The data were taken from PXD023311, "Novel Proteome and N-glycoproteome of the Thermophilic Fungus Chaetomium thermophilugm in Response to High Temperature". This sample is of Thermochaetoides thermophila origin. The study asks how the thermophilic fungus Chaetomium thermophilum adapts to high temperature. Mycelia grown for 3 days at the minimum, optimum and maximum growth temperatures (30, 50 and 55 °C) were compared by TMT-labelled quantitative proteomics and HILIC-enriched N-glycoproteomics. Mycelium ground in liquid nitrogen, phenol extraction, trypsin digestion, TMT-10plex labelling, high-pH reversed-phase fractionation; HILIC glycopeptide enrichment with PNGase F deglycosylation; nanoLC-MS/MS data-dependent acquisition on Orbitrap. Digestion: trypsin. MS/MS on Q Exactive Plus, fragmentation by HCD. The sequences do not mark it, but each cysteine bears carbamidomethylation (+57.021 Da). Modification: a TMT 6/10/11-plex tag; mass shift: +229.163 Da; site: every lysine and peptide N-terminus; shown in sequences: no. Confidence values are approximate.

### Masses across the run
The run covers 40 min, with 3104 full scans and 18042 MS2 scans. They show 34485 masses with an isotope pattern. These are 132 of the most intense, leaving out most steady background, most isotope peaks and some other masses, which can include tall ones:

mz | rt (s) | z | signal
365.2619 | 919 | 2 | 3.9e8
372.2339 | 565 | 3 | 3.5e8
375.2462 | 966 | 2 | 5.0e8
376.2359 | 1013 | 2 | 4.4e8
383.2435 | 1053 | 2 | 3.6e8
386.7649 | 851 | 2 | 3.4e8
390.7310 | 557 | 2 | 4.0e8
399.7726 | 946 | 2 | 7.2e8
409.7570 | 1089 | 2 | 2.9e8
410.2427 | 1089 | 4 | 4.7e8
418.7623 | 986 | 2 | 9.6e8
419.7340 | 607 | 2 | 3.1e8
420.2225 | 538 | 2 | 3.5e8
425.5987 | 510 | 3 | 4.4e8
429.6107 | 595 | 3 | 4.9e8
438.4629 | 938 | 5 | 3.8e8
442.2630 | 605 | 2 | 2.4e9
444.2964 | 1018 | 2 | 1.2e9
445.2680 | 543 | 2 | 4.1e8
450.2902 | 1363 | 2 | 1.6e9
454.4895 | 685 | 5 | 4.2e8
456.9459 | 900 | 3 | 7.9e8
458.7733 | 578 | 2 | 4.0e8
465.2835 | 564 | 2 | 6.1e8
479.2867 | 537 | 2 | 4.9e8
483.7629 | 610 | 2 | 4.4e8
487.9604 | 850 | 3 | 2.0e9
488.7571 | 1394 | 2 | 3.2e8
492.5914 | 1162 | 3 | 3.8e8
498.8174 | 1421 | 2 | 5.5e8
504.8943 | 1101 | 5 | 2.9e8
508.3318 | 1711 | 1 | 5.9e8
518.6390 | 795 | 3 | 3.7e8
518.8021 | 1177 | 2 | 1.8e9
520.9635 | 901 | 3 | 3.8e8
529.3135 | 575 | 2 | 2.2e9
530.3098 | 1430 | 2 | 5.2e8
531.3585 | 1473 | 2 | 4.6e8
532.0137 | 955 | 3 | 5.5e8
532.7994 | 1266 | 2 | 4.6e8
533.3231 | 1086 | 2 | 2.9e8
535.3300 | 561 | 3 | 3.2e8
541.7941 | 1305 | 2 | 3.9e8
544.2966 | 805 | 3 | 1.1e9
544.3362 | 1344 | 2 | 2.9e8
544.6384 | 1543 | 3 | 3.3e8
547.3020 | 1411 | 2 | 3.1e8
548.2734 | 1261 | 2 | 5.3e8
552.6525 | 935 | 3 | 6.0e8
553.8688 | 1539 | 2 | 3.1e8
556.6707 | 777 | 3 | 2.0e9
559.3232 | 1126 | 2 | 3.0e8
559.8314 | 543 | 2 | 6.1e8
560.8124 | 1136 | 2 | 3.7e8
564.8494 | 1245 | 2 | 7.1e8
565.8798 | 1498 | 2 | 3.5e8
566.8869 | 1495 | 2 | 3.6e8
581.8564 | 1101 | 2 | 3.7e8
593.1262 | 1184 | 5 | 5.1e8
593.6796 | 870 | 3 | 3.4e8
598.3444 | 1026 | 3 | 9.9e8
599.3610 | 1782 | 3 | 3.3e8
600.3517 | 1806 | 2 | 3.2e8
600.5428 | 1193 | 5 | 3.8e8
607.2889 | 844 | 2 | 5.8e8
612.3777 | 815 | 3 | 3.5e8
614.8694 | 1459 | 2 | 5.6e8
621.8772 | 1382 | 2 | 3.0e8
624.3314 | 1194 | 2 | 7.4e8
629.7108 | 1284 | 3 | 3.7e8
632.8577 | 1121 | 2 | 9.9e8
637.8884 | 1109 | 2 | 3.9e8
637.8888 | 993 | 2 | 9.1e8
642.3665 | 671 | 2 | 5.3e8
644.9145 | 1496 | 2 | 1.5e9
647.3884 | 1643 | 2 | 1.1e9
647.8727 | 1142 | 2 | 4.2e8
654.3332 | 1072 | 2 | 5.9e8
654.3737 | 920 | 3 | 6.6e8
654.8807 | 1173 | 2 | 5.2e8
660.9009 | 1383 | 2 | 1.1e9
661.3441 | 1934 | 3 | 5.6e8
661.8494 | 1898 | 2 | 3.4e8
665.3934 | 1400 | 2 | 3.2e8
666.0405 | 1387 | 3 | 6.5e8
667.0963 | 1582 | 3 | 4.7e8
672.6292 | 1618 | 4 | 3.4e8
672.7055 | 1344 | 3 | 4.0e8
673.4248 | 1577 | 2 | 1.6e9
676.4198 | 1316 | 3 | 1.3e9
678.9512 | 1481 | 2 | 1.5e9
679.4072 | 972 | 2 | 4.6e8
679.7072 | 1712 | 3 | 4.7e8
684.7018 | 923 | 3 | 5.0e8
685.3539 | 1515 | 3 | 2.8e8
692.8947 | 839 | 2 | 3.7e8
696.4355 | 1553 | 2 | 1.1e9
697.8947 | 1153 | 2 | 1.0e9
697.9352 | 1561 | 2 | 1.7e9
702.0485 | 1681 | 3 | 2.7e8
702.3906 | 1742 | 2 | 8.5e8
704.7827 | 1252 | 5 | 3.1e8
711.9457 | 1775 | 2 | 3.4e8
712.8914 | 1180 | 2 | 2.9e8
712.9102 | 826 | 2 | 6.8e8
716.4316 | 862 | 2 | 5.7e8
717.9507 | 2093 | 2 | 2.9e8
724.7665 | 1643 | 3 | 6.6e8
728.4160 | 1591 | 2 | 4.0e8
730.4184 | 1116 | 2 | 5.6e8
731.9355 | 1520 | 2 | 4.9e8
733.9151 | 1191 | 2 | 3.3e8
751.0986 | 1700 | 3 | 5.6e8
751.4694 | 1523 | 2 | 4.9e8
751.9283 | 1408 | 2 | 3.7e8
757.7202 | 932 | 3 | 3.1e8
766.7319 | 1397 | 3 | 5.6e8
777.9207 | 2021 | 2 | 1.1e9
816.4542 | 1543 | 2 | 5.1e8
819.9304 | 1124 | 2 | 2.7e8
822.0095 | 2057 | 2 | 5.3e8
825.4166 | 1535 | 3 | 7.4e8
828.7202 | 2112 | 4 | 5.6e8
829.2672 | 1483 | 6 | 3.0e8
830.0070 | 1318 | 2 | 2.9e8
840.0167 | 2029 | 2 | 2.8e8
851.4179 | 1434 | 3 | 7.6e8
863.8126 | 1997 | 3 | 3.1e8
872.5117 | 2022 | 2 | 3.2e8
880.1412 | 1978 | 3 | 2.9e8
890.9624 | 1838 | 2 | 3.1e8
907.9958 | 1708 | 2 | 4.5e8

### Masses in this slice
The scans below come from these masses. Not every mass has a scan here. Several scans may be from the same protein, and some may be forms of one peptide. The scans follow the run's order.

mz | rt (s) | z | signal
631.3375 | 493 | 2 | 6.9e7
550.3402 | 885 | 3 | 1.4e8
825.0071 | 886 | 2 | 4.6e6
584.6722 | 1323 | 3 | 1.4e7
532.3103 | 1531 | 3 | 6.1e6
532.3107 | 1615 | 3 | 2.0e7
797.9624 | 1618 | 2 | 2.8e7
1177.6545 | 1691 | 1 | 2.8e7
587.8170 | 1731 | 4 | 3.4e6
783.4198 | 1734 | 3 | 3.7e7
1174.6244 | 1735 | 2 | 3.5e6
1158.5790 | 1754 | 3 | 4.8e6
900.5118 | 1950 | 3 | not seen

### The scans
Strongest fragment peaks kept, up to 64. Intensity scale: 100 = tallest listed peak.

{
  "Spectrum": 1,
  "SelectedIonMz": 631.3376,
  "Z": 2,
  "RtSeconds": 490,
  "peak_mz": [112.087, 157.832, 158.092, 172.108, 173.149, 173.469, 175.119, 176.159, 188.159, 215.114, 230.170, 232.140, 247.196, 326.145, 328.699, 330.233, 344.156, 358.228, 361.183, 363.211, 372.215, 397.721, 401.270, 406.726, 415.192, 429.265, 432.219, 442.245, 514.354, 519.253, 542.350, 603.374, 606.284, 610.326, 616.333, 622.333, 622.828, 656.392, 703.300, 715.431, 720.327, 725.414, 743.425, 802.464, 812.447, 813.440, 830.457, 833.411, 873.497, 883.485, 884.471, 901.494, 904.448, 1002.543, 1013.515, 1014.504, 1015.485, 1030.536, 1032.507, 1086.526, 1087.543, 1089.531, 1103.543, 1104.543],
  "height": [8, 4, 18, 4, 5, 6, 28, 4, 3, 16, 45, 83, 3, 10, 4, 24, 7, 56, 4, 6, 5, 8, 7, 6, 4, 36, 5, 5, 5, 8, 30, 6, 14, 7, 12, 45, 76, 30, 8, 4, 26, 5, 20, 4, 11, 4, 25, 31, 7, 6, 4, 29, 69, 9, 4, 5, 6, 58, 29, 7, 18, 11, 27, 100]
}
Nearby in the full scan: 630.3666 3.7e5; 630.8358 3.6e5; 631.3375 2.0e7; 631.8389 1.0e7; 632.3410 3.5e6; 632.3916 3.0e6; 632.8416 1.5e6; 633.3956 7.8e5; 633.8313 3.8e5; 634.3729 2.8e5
Sequence: QALNSSAEGR, 99%
From: Dihydrolipoyllysine-residue acetyltransferase component of pyruvate dehydrogenase complex, mitochondrial (CTHT_0032020, G0S4X6, Chaetomium thermophilum)
Ions assigned: 232.140 [y2+], 622.828 [parent-NH3++], 904.448 [y9+], 1030.536 [b8+], 358.228 [b1+], 622.333 [parent-H2O++], 230.170 [whole tag], 429.265 [b2+], 833.411 [y8+], 542.350 [b3+], 656.392 [b4+], 901.494 [b7+], 175.119 [y1+], 720.327 [y7+], 830.457 [b6+], 330.233 [a1+], 743.425 [b5+], 158.092 [y1-NH3+], 215.114 [y2-NH3+], 606.284 [y6+], 812.447 [b6-H2O+], 1002.543 [a8+], 703.300 [y7-NH3+], 519.253 [y5+], 112.087 [immonium R-NH3], 401.270 [a2+], 344.156 [y3-NH3+], 873.497 [a7+], 883.485 [b7-H2O+], 725.414 [b5-H2O+], 432.219 [y4+], 514.354 [a3+], 802.464 [a6+], 715.431 [a5+], 1013.515 [b8-NH3+], 361.183 [y3+], 884.471 [b7-NH3+], 415.192 [y4-NH3+]

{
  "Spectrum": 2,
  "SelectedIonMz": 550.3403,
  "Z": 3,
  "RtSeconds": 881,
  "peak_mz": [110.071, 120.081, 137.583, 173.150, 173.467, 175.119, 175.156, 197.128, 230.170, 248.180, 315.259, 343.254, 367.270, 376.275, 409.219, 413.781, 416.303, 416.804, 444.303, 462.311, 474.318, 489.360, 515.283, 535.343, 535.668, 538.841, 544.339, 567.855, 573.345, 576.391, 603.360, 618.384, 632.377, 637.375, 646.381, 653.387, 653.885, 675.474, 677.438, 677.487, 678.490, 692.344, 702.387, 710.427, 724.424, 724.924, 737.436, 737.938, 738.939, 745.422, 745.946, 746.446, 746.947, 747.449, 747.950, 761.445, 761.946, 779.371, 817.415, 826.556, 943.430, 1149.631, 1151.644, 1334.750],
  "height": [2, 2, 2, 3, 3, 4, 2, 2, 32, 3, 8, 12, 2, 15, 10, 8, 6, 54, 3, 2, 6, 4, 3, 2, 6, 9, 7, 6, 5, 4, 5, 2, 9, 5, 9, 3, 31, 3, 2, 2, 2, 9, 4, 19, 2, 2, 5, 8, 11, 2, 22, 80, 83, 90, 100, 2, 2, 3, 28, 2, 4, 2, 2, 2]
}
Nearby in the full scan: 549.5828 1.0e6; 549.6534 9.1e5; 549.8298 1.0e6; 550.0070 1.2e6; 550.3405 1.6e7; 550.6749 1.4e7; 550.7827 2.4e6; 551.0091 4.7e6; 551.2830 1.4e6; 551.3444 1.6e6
Sequence: ITEEDVKK, 99%
From: Dihydrolipoyllysine-residue acetyltransferase component of pyruvate dehydrogenase complex, mitochondrial (CTHT_0032020, G0S4X6, Chaetomium thermophilum)
Ions assigned: 416.804 [y3++], 230.170 [whole tag], 653.885 [y7++], 817.415 [b5+], 376.275 [y1+], 343.254 [b1+], 538.841 [y5++], 315.259 [a1+], 544.339 [parent-H2O+++], 416.303 [a2+], 474.318 [y4++], 637.375 [b7++], 603.360 [y6++], 573.345 [b3+], 702.387 [b4+], 444.303 [b2+], 367.270 [y2++]

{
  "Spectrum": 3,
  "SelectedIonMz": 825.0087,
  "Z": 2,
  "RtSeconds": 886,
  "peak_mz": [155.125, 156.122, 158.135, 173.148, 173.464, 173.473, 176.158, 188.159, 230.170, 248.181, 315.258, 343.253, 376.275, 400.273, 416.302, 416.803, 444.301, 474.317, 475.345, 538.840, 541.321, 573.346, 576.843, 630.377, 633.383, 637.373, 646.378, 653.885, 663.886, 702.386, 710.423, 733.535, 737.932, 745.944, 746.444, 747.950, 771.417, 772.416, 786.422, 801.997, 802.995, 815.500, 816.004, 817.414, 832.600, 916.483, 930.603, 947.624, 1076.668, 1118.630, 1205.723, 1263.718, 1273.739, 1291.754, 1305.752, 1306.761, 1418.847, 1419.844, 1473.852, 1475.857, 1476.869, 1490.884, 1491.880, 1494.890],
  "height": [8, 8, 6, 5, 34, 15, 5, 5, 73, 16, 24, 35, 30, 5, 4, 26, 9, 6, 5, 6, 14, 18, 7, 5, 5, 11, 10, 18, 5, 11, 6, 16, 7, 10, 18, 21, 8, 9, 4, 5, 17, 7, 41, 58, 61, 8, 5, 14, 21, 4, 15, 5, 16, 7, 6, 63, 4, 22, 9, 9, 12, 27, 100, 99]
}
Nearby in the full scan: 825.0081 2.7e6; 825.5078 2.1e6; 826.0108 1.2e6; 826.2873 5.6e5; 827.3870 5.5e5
The same neutral mass as scan 2, in a different charge state and at about the same time. Recurring here: scan 2's b3+, b4+, b5+, b7++, y1+, y4++, y5++ and y7++.
Sequence: ITEEDVKK, 99%
From: Dihydrolipoyllysine-residue acetyltransferase component of pyruvate dehydrogenase complex, mitochondrial (CTHT_0032020, G0S4X6, Chaetomium thermophilum)
Ions assigned: 230.170 [whole tag], 1306.761 [y7+], 832.600 [y3+], 817.414 [b5+], 816.004 [parent-H2O++], 343.253 [b1+], 376.275 [y1+], 315.258 [a1+], 1076.668 [y5+], 653.885 [y7++], 573.346 [b3+], 733.535 [y2+], 1273.739 [b7+], 1205.723 [y6+], 947.624 [y4+], 702.386 [b4+], 637.373 [b7++], 444.301 [b2+], 916.483 [b6+], 538.840 [y5++], 474.317 [y4++], 930.603 [y4-NH3+], 416.302 [a2+]

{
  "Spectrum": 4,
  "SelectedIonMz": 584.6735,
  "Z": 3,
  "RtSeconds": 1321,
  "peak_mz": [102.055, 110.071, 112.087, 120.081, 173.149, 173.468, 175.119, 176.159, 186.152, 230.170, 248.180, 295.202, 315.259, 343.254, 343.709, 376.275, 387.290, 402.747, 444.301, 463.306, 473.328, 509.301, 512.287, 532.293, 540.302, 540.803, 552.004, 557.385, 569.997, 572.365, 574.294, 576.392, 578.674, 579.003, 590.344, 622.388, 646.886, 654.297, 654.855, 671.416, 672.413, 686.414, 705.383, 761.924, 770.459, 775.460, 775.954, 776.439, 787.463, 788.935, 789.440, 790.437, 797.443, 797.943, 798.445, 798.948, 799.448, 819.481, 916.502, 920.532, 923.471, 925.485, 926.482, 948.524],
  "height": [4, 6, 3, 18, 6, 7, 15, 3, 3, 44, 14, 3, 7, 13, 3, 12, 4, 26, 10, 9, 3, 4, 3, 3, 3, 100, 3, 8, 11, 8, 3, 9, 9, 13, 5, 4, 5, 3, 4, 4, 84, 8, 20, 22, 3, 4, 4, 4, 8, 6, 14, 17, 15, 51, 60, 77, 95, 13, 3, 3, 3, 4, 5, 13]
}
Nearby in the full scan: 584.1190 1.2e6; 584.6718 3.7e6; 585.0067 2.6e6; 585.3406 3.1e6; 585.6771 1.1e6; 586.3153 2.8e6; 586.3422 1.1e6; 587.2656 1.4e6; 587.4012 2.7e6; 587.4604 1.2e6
Sequence: none found

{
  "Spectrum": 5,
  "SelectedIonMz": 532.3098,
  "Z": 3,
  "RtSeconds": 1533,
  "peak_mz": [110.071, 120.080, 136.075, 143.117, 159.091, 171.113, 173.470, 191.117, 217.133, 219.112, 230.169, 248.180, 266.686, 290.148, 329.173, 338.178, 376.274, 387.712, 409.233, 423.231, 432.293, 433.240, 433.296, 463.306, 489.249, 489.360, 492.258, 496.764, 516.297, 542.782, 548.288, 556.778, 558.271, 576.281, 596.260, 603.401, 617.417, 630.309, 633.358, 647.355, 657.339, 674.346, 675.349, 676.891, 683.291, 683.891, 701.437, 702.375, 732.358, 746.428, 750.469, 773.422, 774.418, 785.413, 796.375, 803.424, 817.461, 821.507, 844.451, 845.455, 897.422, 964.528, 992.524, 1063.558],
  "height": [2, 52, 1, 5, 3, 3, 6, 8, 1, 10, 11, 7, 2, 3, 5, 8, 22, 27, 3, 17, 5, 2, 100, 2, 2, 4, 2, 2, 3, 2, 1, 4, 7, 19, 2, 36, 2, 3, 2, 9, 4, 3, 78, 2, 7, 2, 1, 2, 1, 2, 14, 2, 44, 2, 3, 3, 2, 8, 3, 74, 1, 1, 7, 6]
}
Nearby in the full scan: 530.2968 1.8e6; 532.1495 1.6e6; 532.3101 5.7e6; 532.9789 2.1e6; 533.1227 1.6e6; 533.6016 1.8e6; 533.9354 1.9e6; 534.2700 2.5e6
Sequence: N(deam)GSSVVAFAVGK, 98%
From: aspartyl aminopeptidase (CTHT_0070450, G0SHL4, Chaetomium thermophilum)
Ions assigned: 433.296 [y2+], 675.349 [b5+], 845.455 [b7+], 120.080 [immonium F], 774.418 [b6+], 603.401 [y4+], 376.274 [y1+], 576.281 [b4+], 750.469 [y5+], 230.169 [whole tag], 219.112 [int. AF], 647.355 [a5+], 191.117 [int. AF-CO], 821.507 [y6+], 558.271 [b4-H2O+], 992.524 [b8+], 1063.558 [b9+], 143.117 [int. VA-CO], 657.339 [b5-H2O+], 290.148 [int. AFA], 171.113 [int. VA], 266.686 [y3++], 489.249 [b3+], 817.461 [a7+], 548.288 [a4+], 964.528 [a8+]

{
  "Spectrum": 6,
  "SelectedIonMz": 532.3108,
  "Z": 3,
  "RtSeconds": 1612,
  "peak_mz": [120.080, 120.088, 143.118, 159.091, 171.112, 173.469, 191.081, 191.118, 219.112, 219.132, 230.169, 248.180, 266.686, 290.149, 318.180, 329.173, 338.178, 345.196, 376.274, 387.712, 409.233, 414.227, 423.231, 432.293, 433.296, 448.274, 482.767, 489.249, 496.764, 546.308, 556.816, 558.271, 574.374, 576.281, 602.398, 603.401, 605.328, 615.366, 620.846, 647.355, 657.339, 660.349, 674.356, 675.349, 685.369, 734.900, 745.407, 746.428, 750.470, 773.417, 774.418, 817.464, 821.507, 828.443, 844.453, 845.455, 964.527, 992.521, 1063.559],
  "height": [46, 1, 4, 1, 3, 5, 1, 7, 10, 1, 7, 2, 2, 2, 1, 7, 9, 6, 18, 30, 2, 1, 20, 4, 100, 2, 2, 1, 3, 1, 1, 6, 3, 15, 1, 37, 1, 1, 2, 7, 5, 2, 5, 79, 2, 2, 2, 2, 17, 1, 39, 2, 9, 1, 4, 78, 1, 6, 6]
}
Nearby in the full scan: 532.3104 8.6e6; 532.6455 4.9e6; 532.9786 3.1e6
Same precursor as scan 5. Recurring here: scan 5's b8+, b9+, y1+, y2+, y3++, y4+, y5+ and y6+.
Sequence: N(deam)GSSVVAFAVGK, 99%
From: aspartyl aminopeptidase (CTHT_0070450, G0SHL4, Chaetomium thermophilum)
Ions assigned: 433.296 [y2+], 675.349 [b5+], 845.455 [b7+], 120.080 [immonium F], 774.418 [b6+], 603.401 [y4+], 376.274 [y1+], 750.470 [y5+], 576.281 [b4+], 219.112 [int. AF], 821.507 [y6+], 230.169 [whole tag], 191.118 [int. AF-CO], 647.355 [a5+], 345.196 [b1+], 558.271 [b4-H2O+], 992.521 [b8+], 1063.559 [b9+], 657.339 [b5-H2O+], 143.118 [int. VA-CO], 171.112 [int. VA], 746.428 [a6+], 290.149 [int. AFA], 817.464 [a7+], 266.686 [y3++], 489.249 [b3+], 964.527 [a8+], 318.180 [int. VAF]

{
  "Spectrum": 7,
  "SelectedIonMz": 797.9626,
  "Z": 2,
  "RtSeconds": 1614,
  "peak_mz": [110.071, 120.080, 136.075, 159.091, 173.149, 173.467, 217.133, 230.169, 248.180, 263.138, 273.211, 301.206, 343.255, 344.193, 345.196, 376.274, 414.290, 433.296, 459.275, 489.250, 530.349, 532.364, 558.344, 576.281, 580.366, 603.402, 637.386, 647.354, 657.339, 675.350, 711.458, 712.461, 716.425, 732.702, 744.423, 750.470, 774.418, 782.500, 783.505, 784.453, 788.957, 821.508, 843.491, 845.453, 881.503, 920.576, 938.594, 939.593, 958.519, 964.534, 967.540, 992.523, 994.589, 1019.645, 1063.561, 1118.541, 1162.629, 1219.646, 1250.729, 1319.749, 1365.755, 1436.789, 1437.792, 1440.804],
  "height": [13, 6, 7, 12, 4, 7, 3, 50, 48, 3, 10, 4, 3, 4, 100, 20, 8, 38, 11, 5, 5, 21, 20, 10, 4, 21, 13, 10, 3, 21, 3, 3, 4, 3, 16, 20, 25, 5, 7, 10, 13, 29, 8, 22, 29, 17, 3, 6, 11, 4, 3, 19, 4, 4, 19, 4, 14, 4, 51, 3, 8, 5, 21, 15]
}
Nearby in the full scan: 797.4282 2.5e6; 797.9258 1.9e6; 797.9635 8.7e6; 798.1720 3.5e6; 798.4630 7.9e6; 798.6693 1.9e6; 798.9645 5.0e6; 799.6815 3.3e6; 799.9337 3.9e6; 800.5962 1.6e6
Same neutral mass as scan 6, in a different charge state and at about the same time. Shared peaks include scan 6's b7+, b8+, b9+, y1+, y2+, y4+, y5+ and y6+.
Sequence: N(deam)GSSVVAFAVGK, 99%
From: aspartyl aminopeptidase (CTHT_0070450, G0SHL4, Chaetomium thermophilum)
Ions assigned: 345.196 [b1+], 1250.729 [y11+], 230.169 [whole tag], 433.296 [y2+], 821.508 [y6+], 774.418 [b6+], 845.453 [b7+], 603.402 [y4+], 675.350 [b5+], 532.364 [y3+], 376.274 [y1+], 750.470 [y5+], 992.523 [b8+], 1063.561 [b9+], 920.576 [y7+], 1162.629 [b10+], 788.957 [parent-H2O++], 647.354 [a5+], 576.281 [b4+], 120.080 [immonium F], 489.250 [b3+], 1219.646 [b11+], 1019.645 [y8+], 964.534 [a8+], 657.339 [b5-H2O+]

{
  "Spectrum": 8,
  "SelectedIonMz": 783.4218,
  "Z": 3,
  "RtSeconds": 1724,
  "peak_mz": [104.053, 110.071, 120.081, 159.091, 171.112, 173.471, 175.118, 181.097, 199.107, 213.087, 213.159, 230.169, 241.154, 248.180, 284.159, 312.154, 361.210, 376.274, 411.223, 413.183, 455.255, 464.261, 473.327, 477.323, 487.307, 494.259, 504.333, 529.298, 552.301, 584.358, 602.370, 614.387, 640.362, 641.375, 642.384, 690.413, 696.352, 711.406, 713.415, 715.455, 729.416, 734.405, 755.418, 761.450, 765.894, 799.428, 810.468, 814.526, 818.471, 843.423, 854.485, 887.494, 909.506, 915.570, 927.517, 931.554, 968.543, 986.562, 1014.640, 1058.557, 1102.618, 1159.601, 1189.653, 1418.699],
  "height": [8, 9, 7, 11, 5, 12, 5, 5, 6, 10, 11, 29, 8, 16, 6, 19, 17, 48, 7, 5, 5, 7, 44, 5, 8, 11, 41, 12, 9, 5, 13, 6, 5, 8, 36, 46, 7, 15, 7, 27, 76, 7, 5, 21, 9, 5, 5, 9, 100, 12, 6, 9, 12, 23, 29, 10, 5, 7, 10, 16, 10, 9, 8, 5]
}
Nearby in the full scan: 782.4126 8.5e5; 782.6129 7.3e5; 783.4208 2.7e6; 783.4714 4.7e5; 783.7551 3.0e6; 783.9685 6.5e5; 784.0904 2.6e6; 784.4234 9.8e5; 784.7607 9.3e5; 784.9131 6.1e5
Sequence: MPALSPTMTSGNIGAWQK, 99%
From: Dihydrolipoyllysine-residue acetyltransferase component of pyruvate dehydrogenase complex, mitochondrial (CTHT_0032020, G0S4X6, Chaetomium thermophilum)
Ions assigned: 818.471 [y5+], 729.416 [b5+], 376.274 [y1+], 690.413 [y3+], 504.333 [y2+], 642.384 [b4+], 230.169 [whole tag], 927.517 [b7+], 761.450 [y4+], 361.210 [b1+], 1058.557 [b8+], 711.406 [b5-H2O+], 909.506 [b7-H2O+], 529.298 [b3+], 159.091 [immonium W], 931.554 [y6+], 1102.618 [y8+], 1159.601 [b9+], 1189.653 [y9+], 104.053 [immonium M], 487.307 [y2-NH3+], 199.107 [int. PT], 614.387 [a4+], 171.112 [int. IG], 181.097 [int. PT-H2O]

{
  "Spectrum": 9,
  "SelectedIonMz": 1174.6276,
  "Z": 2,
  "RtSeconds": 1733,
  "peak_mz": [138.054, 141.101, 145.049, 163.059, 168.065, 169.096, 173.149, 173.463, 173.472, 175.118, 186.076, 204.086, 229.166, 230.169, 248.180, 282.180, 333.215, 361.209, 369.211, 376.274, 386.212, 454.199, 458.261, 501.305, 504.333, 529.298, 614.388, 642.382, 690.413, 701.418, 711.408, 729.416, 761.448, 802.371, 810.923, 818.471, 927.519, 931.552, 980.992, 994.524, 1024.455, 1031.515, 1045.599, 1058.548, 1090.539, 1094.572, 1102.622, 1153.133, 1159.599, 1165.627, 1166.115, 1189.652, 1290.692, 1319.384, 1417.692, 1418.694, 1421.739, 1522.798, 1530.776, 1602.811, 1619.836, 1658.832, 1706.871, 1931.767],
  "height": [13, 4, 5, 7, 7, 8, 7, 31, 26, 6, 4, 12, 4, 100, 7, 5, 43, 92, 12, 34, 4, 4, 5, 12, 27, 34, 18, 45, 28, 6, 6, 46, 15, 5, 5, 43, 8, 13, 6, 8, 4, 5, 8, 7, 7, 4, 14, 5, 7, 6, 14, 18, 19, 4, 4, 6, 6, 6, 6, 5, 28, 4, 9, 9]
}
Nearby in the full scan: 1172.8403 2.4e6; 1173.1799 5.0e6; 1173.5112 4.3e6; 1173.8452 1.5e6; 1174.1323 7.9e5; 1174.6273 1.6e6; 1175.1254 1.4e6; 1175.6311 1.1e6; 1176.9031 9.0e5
The same neutral mass as scan 8, at another charge and at about the same time. Shared peaks include scan 8's y1+, y2+, y3+, y4+, y5+, y6+, y8+ and y9+.
Sequence: MPALSPTMTSGNIGAWQK, 99%
From: Dihydrolipoyllysine-residue acetyltransferase component of pyruvate dehydrogenase complex, mitochondrial (CTHT_0032020, G0S4X6, Chaetomium thermophilum)
Ions assigned: 230.169 [whole tag], 361.209 [b1+], 729.416 [b5+], 642.382 [b4+], 818.471 [y5+], 333.215 [a1+], 529.298 [b3+], 376.274 [y1+], 1619.836 [y13+], 690.413 [y3+], 504.333 [y2+], 1290.692 [y10+], 1189.652 [y9+], 614.388 [a4+], 761.448 [y4+], 1102.622 [y8+], 1166.115 [parent-NH3++], 931.552 [y6+], 369.211 [int. PALS], 501.305 [a3+], 1706.871 [y14+], 994.524 [y17++], 1045.599 [y7+], 169.096 [int. PA], 927.519 [b7+], 1058.548 [b8+], 1159.599 [b9+], 1530.776 [b13+], 711.408 [b5-H2O+], 1522.798 [y12+], 1421.739 [y11+], 1165.627 [parent-H2O++], 701.418 [a5+], 1418.694 [b12+ isotope], 1602.811 [y13-NH3+], 282.180 [int. PAL], 458.261 [b2+], 1658.832 [b15+], 1417.692 [b12+], 141.101 [int. PA-CO]

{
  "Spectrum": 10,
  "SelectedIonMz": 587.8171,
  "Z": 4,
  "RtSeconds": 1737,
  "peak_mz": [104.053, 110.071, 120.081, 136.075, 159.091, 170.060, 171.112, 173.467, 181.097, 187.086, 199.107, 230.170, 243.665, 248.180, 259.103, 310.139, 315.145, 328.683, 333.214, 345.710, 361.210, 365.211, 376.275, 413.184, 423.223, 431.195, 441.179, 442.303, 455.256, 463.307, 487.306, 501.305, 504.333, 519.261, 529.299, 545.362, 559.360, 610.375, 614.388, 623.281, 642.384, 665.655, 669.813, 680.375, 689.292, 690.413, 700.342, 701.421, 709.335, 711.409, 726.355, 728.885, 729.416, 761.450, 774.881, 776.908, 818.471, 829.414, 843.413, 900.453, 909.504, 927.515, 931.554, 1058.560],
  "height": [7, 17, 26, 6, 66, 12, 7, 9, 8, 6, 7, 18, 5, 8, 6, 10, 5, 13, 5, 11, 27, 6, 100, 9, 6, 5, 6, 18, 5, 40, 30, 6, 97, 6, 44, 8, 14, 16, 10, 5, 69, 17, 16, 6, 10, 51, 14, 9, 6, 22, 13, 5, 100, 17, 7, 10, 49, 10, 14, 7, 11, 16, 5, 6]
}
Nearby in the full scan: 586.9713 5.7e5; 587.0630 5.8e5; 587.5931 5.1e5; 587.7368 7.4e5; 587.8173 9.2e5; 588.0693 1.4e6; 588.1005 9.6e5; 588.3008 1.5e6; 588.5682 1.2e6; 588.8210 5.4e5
The same neutral mass as scan 9, in a different charge state and at about the same time. Shared peaks include that scan's b7+, b8+, y1+, y2+, y3+, y4+, y5+ and y6+.
Sequence: MPALSPTMTSGNIGAWQK, 99%
From: Dihydrolipoyllysine-residue acetyltransferase component of pyruvate dehydrogenase complex, mitochondrial (CTHT_0032020, G0S4X6, Chaetomium thermophilum)
Ions assigned: 729.416 [b5+], 376.275 [y1+], 504.333 [y2+], 642.384 [b4+], 159.091 [immonium W], 690.413 [y3+], 818.471 [y5+], 529.299 [b3+], 487.306 [y2-NH3+], 361.210 [b1+], 711.409 [b5-H2O+], 230.170 [whole tag], 761.450 [y4+], 927.515 [b7+], 345.710 [y3++], 909.504 [b7-H2O+], 614.388 [a4+], 701.421 [a5+], 181.097 [int. PT-H2O], 199.107 [int. PT], 171.112 [int. IG], 104.053 [immonium M], 1058.560 [b8+], 501.305 [a3+], 259.103 [int. SGN], 315.145 [int. WQ], 931.554 [y6+], 333.214 [a1+], 431.195 [int. PTMT]

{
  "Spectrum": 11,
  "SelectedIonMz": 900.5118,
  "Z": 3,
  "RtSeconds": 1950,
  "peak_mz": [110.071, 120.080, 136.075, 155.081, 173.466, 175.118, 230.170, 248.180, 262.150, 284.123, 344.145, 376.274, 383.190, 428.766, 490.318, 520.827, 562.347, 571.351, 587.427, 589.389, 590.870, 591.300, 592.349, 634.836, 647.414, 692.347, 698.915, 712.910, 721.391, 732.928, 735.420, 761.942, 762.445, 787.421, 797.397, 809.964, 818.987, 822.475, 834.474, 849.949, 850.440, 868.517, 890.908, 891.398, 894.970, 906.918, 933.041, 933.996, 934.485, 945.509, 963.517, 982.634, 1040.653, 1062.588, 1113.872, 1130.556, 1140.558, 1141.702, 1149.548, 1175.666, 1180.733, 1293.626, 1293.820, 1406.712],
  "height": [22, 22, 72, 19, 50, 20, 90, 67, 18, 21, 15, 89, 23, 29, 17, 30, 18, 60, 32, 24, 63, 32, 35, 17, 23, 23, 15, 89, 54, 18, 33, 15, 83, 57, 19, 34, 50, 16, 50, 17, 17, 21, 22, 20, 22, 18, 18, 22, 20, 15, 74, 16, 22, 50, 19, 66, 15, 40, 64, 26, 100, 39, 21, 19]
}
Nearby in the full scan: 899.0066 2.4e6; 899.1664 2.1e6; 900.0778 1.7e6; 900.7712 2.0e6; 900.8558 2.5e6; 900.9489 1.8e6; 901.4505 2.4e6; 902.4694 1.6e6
Sequence: KPGDAITPGEVLVEIETDK picked at isotope +1, 90%
From: Dihydrolipoyllysine-residue acetyltransferase component of pyruvate dehydrogenase complex, mitochondrial (CTHT_0032020, G0S4X6, Chaetomium thermophilum)
Ions assigned: 230.170 [whole tag], 376.274 [y1+], 712.910 [b10++], 762.445 [b11++], 963.517 [y6+], 571.351 [b7++], 721.391 [y4+], 834.474 [y5+], 1062.588 [y7+], 818.987 [b12++], 1141.702 [b7+], 592.349 [y3+], 587.427 [b1+], 520.827 [b6++], 428.766 [b4++], 1175.666 [y8+], 383.190 [int. PGEV], 1040.653 [b6+], 868.517 [b13++], 284.123 [int. PGE], 562.347 [b7-H2O++], 933.041 [b14++], 945.509 [y6-H2O+]

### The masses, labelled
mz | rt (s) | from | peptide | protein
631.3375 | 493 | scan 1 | QALNSSAEGR | CTHT_0032020
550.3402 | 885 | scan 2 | ITEEDVKK | CTHT_0032020
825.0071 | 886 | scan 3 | ITEEDVKK | CTHT_0032020
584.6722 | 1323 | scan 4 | unknown | -
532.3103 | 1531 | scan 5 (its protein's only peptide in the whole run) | N(deam)GSSVVAFAVGK | aspartyl aminopeptidase (G0SHL4) (rests on one peptide)
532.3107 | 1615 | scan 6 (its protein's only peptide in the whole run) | N(deam)GSSVVAFAVGK | aspartyl aminopeptidase (G0SHL4) (rests on one peptide)
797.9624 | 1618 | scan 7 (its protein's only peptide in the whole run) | N(deam)GSSVVAFAVGK | aspartyl aminopeptidase (G0SHL4) (rests on one peptide)
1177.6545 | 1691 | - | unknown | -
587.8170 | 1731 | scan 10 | MPALSPTMTSGNIGAWQK | CTHT_0032020
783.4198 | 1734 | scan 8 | MPALSPTMTSGNIGAWQK | CTHT_0032020
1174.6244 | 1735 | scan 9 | MPALSPTMTSGNIGAWQK | CTHT_0032020
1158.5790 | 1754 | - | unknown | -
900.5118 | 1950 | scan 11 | KPGDAITPGEVLVEIETDK picked at isotope +1 | CTHT_0032020

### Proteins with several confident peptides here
- Scans 1, 2, 3, 8, 9, 10 and 11: 4 peptides of Dihydrolipoyllysine-residue acetyltransferase component of pyruvate dehydrogenase complex, mitochondrial (CTHT_0032020, G0S4X6, Chaetomium thermophilum). These scans cover residues 39-75, 205-212 and 270-279 of its 459 residues.